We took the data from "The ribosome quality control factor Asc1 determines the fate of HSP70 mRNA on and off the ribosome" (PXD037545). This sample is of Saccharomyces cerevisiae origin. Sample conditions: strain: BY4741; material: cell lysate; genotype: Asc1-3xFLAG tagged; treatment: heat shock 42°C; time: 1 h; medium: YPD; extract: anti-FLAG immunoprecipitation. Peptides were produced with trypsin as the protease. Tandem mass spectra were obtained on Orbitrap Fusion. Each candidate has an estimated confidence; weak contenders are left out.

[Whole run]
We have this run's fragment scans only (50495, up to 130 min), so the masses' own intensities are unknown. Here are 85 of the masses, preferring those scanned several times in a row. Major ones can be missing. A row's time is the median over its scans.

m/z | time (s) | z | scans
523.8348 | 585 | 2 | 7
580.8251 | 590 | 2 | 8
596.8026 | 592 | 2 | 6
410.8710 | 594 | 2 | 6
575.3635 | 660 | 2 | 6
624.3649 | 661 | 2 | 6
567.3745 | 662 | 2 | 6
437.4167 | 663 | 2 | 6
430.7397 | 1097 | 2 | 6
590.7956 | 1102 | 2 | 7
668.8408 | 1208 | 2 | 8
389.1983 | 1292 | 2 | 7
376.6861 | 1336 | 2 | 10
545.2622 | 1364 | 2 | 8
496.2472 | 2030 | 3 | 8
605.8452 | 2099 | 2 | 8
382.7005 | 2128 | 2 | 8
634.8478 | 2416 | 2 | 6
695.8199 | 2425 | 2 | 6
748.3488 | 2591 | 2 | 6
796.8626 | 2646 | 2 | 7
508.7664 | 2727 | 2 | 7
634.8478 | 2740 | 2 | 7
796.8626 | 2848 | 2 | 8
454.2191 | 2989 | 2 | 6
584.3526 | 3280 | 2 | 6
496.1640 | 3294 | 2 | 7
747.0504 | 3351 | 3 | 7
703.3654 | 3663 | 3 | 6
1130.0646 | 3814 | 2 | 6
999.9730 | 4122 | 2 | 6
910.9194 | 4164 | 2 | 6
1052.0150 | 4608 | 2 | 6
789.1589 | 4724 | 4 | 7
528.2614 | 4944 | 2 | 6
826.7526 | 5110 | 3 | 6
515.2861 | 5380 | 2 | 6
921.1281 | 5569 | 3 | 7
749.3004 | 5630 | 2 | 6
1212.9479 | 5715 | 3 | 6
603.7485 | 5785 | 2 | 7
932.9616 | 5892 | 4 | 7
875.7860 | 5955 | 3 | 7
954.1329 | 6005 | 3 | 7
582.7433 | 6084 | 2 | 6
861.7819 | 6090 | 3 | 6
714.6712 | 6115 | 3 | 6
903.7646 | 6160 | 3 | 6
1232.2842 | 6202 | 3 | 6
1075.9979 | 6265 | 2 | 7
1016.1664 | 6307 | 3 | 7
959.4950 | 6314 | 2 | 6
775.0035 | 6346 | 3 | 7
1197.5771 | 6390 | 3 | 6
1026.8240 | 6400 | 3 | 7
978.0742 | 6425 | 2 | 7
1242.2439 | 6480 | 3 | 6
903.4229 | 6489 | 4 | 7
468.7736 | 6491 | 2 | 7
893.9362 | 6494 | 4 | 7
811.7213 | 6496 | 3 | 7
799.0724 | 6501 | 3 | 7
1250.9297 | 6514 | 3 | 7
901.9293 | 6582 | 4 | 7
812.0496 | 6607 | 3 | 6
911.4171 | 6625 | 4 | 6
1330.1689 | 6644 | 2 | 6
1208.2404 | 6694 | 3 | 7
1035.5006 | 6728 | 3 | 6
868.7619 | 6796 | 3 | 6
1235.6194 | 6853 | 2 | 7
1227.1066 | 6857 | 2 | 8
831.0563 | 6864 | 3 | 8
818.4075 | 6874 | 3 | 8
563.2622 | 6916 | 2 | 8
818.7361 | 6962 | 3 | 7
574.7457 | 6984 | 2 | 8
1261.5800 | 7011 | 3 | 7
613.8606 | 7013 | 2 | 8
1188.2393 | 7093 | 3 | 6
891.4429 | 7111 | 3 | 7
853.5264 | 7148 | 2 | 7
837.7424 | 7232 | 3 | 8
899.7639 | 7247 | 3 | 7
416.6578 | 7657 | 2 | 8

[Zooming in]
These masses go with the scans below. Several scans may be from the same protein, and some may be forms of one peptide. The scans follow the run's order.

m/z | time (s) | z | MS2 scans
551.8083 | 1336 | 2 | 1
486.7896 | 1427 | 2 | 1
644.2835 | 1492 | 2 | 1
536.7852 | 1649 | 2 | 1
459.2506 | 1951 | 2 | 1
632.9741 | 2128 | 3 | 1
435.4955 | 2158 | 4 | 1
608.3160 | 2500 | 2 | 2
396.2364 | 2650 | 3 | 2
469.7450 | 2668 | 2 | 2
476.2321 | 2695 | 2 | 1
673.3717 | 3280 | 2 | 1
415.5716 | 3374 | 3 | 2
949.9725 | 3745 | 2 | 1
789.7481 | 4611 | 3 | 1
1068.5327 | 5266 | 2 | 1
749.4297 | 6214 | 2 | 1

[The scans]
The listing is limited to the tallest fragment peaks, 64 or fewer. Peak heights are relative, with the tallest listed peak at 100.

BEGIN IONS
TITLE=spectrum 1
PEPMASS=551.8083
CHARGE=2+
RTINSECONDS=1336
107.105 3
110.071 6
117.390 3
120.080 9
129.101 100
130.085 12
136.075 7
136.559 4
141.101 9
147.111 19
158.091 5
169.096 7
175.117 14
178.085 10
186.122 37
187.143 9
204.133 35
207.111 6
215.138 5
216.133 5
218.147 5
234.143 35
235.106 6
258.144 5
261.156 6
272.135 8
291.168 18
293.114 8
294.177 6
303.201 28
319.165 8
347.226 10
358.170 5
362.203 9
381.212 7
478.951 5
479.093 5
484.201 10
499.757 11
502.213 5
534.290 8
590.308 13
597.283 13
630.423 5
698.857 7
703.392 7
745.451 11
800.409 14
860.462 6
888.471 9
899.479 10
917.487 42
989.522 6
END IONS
Ion assignments: [(129.10, "y1-H2O"), (917.49, "y9"), (186.12, "b2"), (204.13, "y2"), (303.20, "y3"), (147.11, "y1"), (800.41, "b8"), (130.09, "y1-NH3"), (899.48, "b9"), (169.10, "b2-NH3"), (860.46, "y8"), (358.17, "b4")]
Candidate: GKGDDLTIVGK (0.99)
Source protein: Translation machinery-associated protein 64 (TMA64, Q04600)

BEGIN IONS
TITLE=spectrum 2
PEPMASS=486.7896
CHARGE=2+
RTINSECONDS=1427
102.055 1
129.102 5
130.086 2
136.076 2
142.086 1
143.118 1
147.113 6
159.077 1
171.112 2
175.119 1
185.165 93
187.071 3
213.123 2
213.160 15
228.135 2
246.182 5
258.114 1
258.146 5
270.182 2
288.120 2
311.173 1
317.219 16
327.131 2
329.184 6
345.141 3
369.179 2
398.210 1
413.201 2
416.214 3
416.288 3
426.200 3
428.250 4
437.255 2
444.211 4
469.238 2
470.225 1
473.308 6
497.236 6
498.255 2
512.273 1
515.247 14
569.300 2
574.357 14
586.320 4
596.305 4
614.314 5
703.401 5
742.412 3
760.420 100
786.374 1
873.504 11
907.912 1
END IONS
Ion assignments: [(760.42, "y8"), (185.17, "a2"), (317.22, "y3"), (213.16, "b2"), (574.36, "y6"), (873.50, "y9"), (147.11, "y1"), (329.18, "int. TGVA"), (473.31, "y5"), (129.10, "y1-H2O"), (703.40, "y7"), (258.15, "int. TGV"), (246.18, "y2"), (428.25, "y9-H2O++"), (742.41, "y8-H2O"), (416.29, "y4"), (187.07, "int. GE"), (345.14, "int. GETG"), (130.09, "y1-NH3"), (288.12, "int. GET"), (171.11, "int. IG"), (228.14, "int. GVA"), (270.18, "b3"), (437.26, "y9++"), (159.08, "int. TG"), (102.06, "imm. E"), (143.12, "int. IG-CO")]
Candidate: VIGETGVAVK (0.99)
Source protein: Translation machinery-associated protein 64 (TMA64, Q04600)

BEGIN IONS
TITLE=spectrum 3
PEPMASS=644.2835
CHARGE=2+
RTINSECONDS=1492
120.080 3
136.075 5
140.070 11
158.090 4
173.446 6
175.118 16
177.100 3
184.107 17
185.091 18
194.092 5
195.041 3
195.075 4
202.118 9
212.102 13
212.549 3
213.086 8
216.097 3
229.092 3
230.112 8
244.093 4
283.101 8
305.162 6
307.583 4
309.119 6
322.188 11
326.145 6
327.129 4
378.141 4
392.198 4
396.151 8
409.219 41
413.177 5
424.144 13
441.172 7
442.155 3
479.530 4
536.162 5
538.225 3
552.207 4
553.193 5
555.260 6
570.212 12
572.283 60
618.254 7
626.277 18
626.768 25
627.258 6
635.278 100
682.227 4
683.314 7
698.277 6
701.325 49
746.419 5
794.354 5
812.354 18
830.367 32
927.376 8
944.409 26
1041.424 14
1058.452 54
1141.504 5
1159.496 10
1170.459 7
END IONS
Ion assignments: [(635.28, "precursor-H2O++"), (572.28, "y4"), (1058.45, "y8"), (701.33, "y5"), (409.22, "y3"), (830.37, "y6"), (944.41, "y7"), (812.35, "y6-H2O"), (175.12, "y1"), (1041.42, "y8-NH3"), (212.10, "b2-H2O"), (570.21, "b5-NH3"), (322.19, "y2"), (1159.50, "y9"), (202.12, "a2"), (230.11, "b2"), (213.09, "b2-NH3"), (927.38, "y7-NH3"), (683.31, "y5-H2O"), (441.17, "b4-NH3"), (698.28, "b6-H2O"), (326.15, "b3-H2O"), (305.16, "y2-NH3"), (555.26, "y4-NH3"), (136.08, "imm. Y"), (158.09, "y1-NH3"), (327.13, "b3-NH3"), (244.09, "int. NE"), (229.09, "int. NN"), (216.10, "int. TN"), (120.08, "imm. F")]
Candidate: QTNNEEYSFR (0.99)
Source protein: Translation machinery-associated protein 64 (TMA64, Q04600)

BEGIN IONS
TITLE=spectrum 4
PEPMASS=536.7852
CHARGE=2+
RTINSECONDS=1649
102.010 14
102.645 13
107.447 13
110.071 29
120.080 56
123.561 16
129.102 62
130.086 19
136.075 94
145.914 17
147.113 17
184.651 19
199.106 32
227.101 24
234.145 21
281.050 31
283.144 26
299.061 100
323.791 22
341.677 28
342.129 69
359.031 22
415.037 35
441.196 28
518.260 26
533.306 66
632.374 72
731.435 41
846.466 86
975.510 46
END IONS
Ion assignments: [(846.47, "y8"), (632.37, "y6"), (342.13, "b3"), (533.31, "y5"), (975.51, "y9"), (731.44, "y7"), (199.11, "a2"), (441.20, "b4"), (227.10, "b2")]
Candidate: PEDVVAISSR (0.99)
Source protein: Small ribosomal subunit protein uS2B (RPS0B, P46654) (or a close relative)

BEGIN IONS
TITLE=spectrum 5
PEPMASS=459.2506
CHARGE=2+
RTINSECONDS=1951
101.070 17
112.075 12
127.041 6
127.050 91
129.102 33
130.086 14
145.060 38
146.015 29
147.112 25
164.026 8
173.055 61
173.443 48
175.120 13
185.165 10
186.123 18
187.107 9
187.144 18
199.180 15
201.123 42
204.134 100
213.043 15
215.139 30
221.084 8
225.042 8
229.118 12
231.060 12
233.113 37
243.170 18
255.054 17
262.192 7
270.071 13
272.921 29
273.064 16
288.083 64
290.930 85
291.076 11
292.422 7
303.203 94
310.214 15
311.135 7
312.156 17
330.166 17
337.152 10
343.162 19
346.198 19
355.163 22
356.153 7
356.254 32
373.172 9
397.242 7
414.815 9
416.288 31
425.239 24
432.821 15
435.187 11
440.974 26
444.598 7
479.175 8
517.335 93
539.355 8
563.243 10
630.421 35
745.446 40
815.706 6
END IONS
Relative to scan 1, the neutral mass is about 185.12 Da lighter. Shared peaks include that scan's y1, y2 and y3. Moved by the same mass: that scan's b4 to 173.06 (b2 here).
Ion assignments: [(204.13, "y2"), (303.20, "y3"), (517.34, "y5"), (288.08, "b3"), (173.06, "b2"), (745.45, "y7"), (145.06, "a2"), (630.42, "y6"), (129.10, "y1-H2O"), (416.29, "y4"), (147.11, "y1"), (186.12, "y2-H2O"), (330.17, "int. DLT"), (312.16, "int. DLT-H2O"), (130.09, "y1-NH3"), (270.07, "b3-H2O"), (187.11, "y2-NH3")]
Candidate: GDDLTIVGK (0.99)
Source protein: Translation machinery-associated protein 64 (TMA64, Q04600)

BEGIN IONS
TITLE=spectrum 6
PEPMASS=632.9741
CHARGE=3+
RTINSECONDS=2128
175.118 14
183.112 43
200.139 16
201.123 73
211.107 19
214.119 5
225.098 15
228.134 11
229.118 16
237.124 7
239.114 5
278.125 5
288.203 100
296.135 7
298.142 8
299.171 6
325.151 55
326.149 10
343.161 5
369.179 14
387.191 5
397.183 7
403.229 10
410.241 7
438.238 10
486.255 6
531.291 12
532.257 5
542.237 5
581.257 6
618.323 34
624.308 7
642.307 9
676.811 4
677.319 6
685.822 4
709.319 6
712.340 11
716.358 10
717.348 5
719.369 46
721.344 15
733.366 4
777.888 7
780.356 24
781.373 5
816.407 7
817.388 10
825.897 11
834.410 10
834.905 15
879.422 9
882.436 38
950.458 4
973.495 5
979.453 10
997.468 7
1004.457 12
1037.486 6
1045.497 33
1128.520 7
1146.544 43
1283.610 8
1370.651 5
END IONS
Ion assignments: [(288.20, "y2"), (201.12, "a2"), (325.15, "b3-H2O"), (719.37, "y6"), (1146.54, "y9"), (882.44, "y7"), (618.32, "y5"), (1045.50, "y8"), (211.11, "b2-H2O"), (229.12, "b2"), (200.14, "int. NL-CO"), (225.10, "int. SH"), (834.91, "y14++"), (721.34, "y12++"), (175.12, "y1"), (531.29, "y4"), (825.90, "y14-H2O++"), (228.13, "int. NL"), (712.34, "y12-H2O++"), (438.24, "b4-H2O"), (326.15, "int. SHT"), (834.41, "b8-H2O"), (403.23, "y3"), (642.31, "y10++"), (1283.61, "y10"), (296.14, "int. ASH"), (997.47, "b9-H2O"), (1128.52, "y9-H2O"), (397.18, "int. ASHT"), (777.89, "y13++"), (299.17, "int. NLA"), (677.32, "y11-NH3++"), (581.26, "b10-NH3++"), (278.13, "int. ASH-H2O"), (214.12, "int. VN"), (343.16, "b3"), (1370.65, "y11"), (239.11, "int. HT"), (676.81, "y11-H2O++"), (685.82, "y11++"), (733.37, "b7-H2O")]
Candidate: EVNLASHTYYTSQDIR (0.99)
Source protein: Translation machinery-associated protein 64 (TMA64, Q04600)

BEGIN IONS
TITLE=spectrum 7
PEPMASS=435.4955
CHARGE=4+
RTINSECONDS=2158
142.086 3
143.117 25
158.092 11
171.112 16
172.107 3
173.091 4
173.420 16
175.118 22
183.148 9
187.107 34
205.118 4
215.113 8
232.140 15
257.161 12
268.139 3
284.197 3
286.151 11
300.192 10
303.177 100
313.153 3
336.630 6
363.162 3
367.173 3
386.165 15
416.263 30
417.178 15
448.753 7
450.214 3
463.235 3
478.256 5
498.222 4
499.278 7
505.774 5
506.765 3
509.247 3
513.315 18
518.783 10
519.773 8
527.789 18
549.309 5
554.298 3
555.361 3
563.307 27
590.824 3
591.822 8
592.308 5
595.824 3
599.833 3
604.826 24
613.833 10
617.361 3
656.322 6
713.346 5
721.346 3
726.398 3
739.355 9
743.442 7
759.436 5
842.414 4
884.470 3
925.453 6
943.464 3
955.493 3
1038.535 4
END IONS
Ion assignments: [(303.18, "y3"), (416.26, "y4"), (563.31, "b11++"), (143.12, "a2"), (604.83, "b12-H2O++"), (175.12, "y1"), (527.79, "b10++"), (513.32, "y5"), (171.11, "b2"), (232.14, "y2"), (257.16, "y5++"), (158.09, "y1-NH3"), (286.15, "y3-NH3"), (300.19, "int. LK[+58.0055]"), (613.83, "b12++"), (518.78, "b10-H2O++"), (215.11, "y2-NH3"), (499.28, "b9++"), (448.75, "b8++"), (759.44, "b7"), (173.09, "int. AT"), (554.30, "b11-H2O++"), (284.20, "b3"), (617.36, "b5"), (367.17, "int. AHTG")]
Candidate: AVLK[+58.0055]FAAHTGATPIAGR (0.70); or none of these (0.30)
Source protein: Small ribosomal subunit protein uS2B (RPS0B, P46654) (or a close relative), if the peptide is right

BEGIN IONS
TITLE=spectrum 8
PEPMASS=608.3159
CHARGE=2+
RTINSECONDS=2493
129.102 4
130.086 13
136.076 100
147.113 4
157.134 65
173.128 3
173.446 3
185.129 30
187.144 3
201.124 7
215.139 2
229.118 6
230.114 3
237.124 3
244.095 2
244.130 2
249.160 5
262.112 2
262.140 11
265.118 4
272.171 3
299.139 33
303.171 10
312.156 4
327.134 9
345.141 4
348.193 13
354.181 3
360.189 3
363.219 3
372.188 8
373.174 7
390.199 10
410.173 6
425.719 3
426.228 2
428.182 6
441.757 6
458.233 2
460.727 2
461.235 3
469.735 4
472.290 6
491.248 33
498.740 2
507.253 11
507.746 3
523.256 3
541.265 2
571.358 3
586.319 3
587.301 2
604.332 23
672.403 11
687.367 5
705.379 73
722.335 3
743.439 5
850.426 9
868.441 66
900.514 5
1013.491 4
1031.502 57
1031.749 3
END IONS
Ion assignments: [(136.08, "imm. Y"), (705.38, "y6"), (868.44, "y7"), (157.13, "a2"), (1031.50, "y8"), (299.14, "int. YY-CO"), (491.25, "y4"), (185.13, "b2"), (604.33, "y5"), (130.09, "y1-NH3"), (348.19, "b3"), (262.14, "y2"), (507.25, "y8-H2O++"), (390.20, "y3"), (850.43, "y7-H2O"), (327.13, "int. YY"), (372.19, "y3-H2O"), (373.17, "y3-NH3"), (410.17, "int. YYT-H2O"), (428.18, "int. YYT"), (687.37, "y6-H2O"), (129.10, "y1-H2O"), (345.14, "int. TQD"), (147.11, "y1"), (1013.49, "y8-H2O"), (265.12, "int. YT"), (425.72, "y7-H2O++"), (507.75, "y8-NH3++"), (586.32, "y5-H2O"), (187.14, "int. TL-CO"), (237.12, "int. YT-CO"), (230.11, "int. TQ"), (541.27, "int. LYYT"), (215.14, "int. TL"), (587.30, "y5-NH3"), (244.13, "y2-H2O"), (244.10, "int. QD")]
Candidate: ALYYTLTQDK (0.99)
Source protein: Translation machinery-associated protein 64 (TMA64, Q04600)

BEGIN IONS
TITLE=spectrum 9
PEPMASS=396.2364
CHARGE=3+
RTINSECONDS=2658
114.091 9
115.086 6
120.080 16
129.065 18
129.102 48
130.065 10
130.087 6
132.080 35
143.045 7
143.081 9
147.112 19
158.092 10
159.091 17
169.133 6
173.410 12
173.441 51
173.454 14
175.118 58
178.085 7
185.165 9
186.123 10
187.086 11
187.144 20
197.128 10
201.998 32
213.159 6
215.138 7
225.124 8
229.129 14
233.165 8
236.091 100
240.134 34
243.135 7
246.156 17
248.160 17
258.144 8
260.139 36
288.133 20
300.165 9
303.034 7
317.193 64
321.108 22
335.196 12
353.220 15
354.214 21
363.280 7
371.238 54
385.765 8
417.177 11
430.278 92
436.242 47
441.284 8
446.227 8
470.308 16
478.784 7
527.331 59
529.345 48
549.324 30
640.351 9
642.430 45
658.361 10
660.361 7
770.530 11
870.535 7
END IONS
Ion assignments: [(430.28, "y4"), (317.19, "y3"), (175.12, "y1"), (529.35, "y5"), (642.43, "y6"), (260.14, "a2"), (288.13, "b2"), (246.16, "y2"), (159.09, "imm. W"), (229.13, "y2-NH3"), (770.53, "y7"), (417.18, "b3"), (658.36, "b5"), (158.09, "y1-NH3"), (640.35, "b5-H2O"), (300.17, "y3-NH3"), (441.28, "y8-H2O++"), (385.77, "y7++")]
Candidate: TWEKLVLAAR (0.99)
Source protein: Small ribosomal subunit protein uS2B (RPS0B, P46654) (or a close relative)

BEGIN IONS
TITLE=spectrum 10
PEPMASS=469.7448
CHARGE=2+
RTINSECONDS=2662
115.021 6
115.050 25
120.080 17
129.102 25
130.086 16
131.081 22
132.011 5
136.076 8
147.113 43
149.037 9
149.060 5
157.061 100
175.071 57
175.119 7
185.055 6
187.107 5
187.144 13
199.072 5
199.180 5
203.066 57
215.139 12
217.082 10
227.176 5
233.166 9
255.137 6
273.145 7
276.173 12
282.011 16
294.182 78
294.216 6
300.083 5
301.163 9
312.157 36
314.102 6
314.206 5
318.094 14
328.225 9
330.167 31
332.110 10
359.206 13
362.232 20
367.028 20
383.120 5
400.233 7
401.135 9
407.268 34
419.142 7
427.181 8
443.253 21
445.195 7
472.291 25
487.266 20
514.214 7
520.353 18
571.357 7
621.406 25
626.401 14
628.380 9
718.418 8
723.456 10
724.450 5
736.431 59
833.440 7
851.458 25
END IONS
Ion assignments: [(294.18, "y2"), (736.43, "y6"), (175.07, "a2"), (203.07, "b2"), (147.11, "y1"), (312.16, "int. DTL-H2O"), (407.27, "y3"), (330.17, "int. DTL"), (129.10, "y1-H2O"), (621.41, "y5"), (851.46, "y7"), (443.25, "int. DTLL"), (520.35, "y4"), (120.08, "imm. F"), (130.09, "y1-NH3"), (318.09, "b3"), (187.14, "int. TL-CO"), (215.14, "int. TL"), (276.17, "y2-H2O"), (217.08, "int. DT"), (332.11, "int. DDT"), (328.23, "int. TLL"), (401.14, "b4-H2O"), (718.42, "y6-H2O"), (445.20, "int. DDTL"), (419.14, "b4"), (514.21, "b5-H2O"), (833.44, "y7-H2O"), (314.10, "int. DDT-H2O"), (185.06, "b2-H2O"), (227.18, "int. LL"), (199.18, "int. LL-CO"), (300.08, "b3-H2O"), (199.07, "int. DT-H2O")]
Candidate: SDDTLLFK (0.99)
Source protein: Translation machinery-associated protein 64 (TMA64, Q04600)

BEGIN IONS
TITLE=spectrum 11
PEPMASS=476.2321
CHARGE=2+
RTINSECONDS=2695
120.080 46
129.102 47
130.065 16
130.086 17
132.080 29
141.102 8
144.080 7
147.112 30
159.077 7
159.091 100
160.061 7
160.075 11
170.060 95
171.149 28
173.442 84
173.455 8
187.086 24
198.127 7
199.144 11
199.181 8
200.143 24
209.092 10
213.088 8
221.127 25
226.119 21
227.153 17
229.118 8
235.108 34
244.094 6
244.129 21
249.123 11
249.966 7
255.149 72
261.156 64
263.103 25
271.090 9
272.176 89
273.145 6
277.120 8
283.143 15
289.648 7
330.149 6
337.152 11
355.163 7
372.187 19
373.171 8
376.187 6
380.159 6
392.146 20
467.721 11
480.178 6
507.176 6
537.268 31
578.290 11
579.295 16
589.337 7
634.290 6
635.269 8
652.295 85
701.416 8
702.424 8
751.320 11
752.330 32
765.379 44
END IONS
Ion assignments: [(159.09, "imm. W"), (272.18, "a2"), (652.30, "y5"), (261.16, "y2"), (129.10, "y1-H2O"), (120.08, "imm. F"), (765.38, "y6"), (537.27, "y4"), (147.11, "y1"), (244.13, "y2-NH3"), (392.15, "int. DFE"), (372.19, "y3-H2O"), (130.09, "y1-NH3"), (467.72, "precursor-NH3++"), (635.27, "y5-NH3"), (373.17, "y3-NH3"), (376.19, "int. IDF"), (634.29, "y5-H2O")]
Candidate: WIDFENK (0.98)
Source protein: Translation machinery-associated protein 64 (TMA64, Q04600)

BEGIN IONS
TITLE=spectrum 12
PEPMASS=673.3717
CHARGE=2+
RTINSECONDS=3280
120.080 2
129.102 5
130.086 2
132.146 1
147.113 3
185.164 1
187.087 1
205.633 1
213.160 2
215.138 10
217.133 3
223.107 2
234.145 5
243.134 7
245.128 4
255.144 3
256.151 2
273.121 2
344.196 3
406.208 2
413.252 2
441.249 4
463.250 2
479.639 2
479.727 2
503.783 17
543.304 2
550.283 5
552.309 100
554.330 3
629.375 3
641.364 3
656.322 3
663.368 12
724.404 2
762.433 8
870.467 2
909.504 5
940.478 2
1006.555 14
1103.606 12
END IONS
Ion assignments: [(552.31, "y10++"), (503.78, "y9++"), (1006.56, "y9"), (1103.61, "y10"), (663.37, "y6"), (215.14, "a2"), (762.43, "y7"), (243.13, "b2"), (550.28, "y5"), (234.15, "y2"), (909.50, "y8"), (129.10, "y1-H2O"), (245.13, "int. PF"), (441.25, "int. PPFV"), (217.13, "int. PF-CO"), (147.11, "y1"), (344.20, "y3-H2O"), (641.36, "int. PPFVLS"), (554.33, "int. PPFVL"), (120.08, "imm. F"), (130.09, "y1-NH3"), (463.25, "y4"), (213.16, "int. VL"), (543.30, "y10-H2O++"), (185.16, "int. VL-CO")]
Candidate: LEPPFVLSTQSK (0.99)
Source protein: Translation machinery-associated protein 64 (TMA64, Q04600)

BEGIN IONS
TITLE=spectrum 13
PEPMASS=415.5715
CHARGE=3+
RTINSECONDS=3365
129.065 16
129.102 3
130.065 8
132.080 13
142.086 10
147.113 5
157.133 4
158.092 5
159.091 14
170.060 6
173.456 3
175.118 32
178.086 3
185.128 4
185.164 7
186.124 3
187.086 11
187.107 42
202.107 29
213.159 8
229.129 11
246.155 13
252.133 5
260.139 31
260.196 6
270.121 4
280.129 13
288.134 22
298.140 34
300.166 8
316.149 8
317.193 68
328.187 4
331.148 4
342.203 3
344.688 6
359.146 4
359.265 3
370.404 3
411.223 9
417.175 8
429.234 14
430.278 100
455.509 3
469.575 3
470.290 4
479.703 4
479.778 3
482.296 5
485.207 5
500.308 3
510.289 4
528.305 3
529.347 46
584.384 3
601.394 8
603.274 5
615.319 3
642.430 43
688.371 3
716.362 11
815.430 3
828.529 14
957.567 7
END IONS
Compared with scan 9, this peptide measures about 58.01 Da heavier. The peaks in common include that scan's b2, b3, y1, y2, y3, y4, y5 and y6. Moved by the same mass: that scan's b5 to 716.36, y7 to 828.53.
Ion assignments: [(430.28, "y4"), (317.19, "y3"), (529.35, "y5"), (642.43, "y6"), (298.14, "int. EK[+58.0055]-H2O"), (175.12, "y1"), (260.14, "a2"), (288.13, "b2"), (429.23, "int. EK[+58.0055]L"), (828.53, "y7"), (159.09, "imm. W"), (246.16, "y2"), (716.36, "b5"), (229.13, "y2-NH3"), (411.22, "int. EK[+58.0055]L-H2O"), (300.17, "y3-NH3"), (417.18, "b3"), (316.15, "int. EK[+58.0055]"), (213.16, "int. LV"), (185.16, "int. LV-CO"), (957.57, "y8"), (158.09, "y1-NH3"), (603.27, "b4"), (470.29, "y8-H2O++"), (185.13, "int. LA"), (270.12, "b2-H2O"), (157.13, "int. LA-CO"), (815.43, "b6"), (528.31, "int. EK[+58.0055]LV"), (688.37, "a5")]
Candidate: TWEK[+58.0055]LVLAAR (0.75); or none of these (0.25)
Source protein: Small ribosomal subunit protein uS2B (RPS0B, P46654) (or a close relative), if the peptide is right

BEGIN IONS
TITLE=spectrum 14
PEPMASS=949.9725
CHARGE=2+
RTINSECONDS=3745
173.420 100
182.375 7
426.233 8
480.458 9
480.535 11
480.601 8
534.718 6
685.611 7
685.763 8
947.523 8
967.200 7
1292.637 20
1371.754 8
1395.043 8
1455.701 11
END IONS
Ion assignments: [(1292.64, "y11"), (1455.70, "y12"), (947.52, "y8"), (426.23, "b5-H2O")]
Candidate: SVGTVYTDENN[+0.9840]TPILFK (0.30); or SVGTVYTDEN[+0.9840]NTPILFK (0.25); or none of these (0.45)
The site of the modification is ambiguous.
Source protein: Translation machinery-associated protein 64 (TMA64, Q04600), if the peptide is right

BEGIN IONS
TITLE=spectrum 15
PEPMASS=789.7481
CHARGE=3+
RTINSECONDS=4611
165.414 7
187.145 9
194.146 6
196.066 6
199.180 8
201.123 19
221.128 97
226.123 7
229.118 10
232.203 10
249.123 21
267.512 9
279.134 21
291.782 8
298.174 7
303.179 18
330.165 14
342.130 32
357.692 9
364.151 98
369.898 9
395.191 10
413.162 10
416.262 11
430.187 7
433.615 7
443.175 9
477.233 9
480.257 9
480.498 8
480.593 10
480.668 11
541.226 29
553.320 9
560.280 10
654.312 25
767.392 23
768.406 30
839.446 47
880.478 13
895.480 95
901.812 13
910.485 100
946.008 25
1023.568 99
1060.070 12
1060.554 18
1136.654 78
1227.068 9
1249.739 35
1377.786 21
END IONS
Ion assignments: [(910.49, "y9"), (1023.57, "y10"), (364.15, "b3"), (221.13, "a2"), (895.48, "y17++"), (1136.65, "y11"), (839.45, "y8"), (1249.74, "y12"), (342.13, "int. PED"), (768.41, "y7"), (541.23, "int. PEDAQ"), (654.31, "int. PEDAQL"), (946.01, "y18++"), (249.12, "b2"), (1377.79, "y13"), (201.12, "int. DL-CO"), (303.18, "y3"), (330.17, "int. DLT"), (1060.07, "y20++"), (416.26, "y4"), (229.12, "int. DL"), (553.32, "y5"), (477.23, "b4"), (443.18, "int. TPED")]
Candidate: TFDLTPEDAQLLLAANTHLGAR (0.99)
Source protein: Small ribosomal subunit protein uS2B (RPS0B, P46654) (or a close relative)

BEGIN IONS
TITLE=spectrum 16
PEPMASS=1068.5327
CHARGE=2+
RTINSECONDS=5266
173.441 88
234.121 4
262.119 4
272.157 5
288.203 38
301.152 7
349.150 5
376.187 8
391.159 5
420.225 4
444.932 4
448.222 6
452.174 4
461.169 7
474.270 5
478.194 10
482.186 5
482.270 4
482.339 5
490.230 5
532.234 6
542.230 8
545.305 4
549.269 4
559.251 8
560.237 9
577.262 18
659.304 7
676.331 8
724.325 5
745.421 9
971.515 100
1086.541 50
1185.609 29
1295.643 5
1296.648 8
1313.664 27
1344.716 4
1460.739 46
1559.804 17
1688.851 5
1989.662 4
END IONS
Ion assignments: [(971.52, "y9"), (1086.54, "y10"), (1460.74, "y13"), (288.20, "y2"), (1185.61, "y11"), (1313.66, "y12"), (577.26, "b5"), (1559.80, "y14"), (478.19, "int. SNFE"), (560.24, "b5-NH3"), (745.42, "y7"), (376.19, "int. FEV"), (559.25, "b5-H2O"), (1296.65, "y12-NH3"), (676.33, "b6"), (659.30, "b6-NH3"), (301.15, "b3"), (448.22, "b4"), (1688.85, "y15"), (490.23, "int. NFEV"), (474.27, "y4"), (349.15, "int. SNF"), (391.16, "int. NFE"), (262.12, "int. NF"), (545.31, "y5"), (549.27, "a5"), (420.23, "a4")]
Candidate: VSNFEVFQVDPESLAADLR (0.99)
Source protein: Translation machinery-associated protein 64 (TMA64, Q04600)

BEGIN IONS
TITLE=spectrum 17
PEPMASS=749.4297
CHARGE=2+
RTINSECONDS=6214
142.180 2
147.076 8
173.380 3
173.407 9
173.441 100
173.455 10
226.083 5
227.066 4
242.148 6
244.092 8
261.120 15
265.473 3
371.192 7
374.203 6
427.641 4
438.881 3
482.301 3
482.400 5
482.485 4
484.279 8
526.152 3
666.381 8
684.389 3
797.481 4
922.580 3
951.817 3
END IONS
Ion assignments: [(261.12, "y2"), (244.09, "y2-NH3"), (484.28, "b4"), (666.38, "b6-H2O"), (147.08, "y1"), (371.19, "b3"), (242.15, "b2"), (374.20, "y3"), (797.48, "b7"), (684.39, "b6")]
Candidate: LQELISLIDVINQ (0.99)
Source protein: Ribonuclease H2 subunit C (RNH203, Q12338)

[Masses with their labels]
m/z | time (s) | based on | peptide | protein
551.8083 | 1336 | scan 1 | GKGDDLTIVGK | TMA64
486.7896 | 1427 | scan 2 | VIGETGVAVK | TMA64
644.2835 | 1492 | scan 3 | QTNNEEYSFR | TMA64
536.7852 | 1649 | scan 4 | PEDVVAISSR | RPS0B (or a close relative)
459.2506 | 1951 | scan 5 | GDDLTIVGK | TMA64
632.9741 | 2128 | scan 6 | EVNLASHTYYTSQDIR | TMA64
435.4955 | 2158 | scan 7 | AVLK[+58.0055]FAAHTGATPIAGR (uncertain) | RPS0B (or a close relative), if the peptide is right
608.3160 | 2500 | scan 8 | ALYYTLTQDK | TMA64
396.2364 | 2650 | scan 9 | TWEKLVLAAR | RPS0B (or a close relative)
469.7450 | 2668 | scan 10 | SDDTLLFK | TMA64
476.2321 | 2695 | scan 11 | WIDFENK | TMA64
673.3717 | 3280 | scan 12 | LEPPFVLSTQSK | TMA64
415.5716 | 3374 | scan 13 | TWEK[+58.0055]LVLAAR (uncertain) | RPS0B (or a close relative), if the peptide is right
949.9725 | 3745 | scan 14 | SVGTVYTDENN[+0.9840]TPILFK (only a guess) | TMA64, if the peptide is right
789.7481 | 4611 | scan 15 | TFDLTPEDAQLLLAANTHLGAR | RPS0B (or a close relative)
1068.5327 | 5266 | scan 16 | VSNFEVFQVDPESLAADLR | TMA64
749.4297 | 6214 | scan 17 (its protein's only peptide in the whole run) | LQELISLIDVINQ | RNH203 (rests on one peptide)

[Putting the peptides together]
- Scans 1, 2, 3, 5, 6, 8, 10, 11, 12 and 16: 10 peptides of Translation machinery-associated protein 64 (TMA64, Q04600). These scans cover residues 29-38, 155-164, 181-192, 246-255, 310-320, 376-391, 458-465, 491-509 and 552-558 of its 565 residues. Scan 14 may belong here too.
- Scans 4, 9 and 15: 3 peptides of Small ribosomal subunit protein uS2B (RPS0B, P46654). These scans cover residues 6-27, 53-62 and 70-79 of its 252 residues. Each could also come from a close relative. Scans 7 and 13 may belong here too.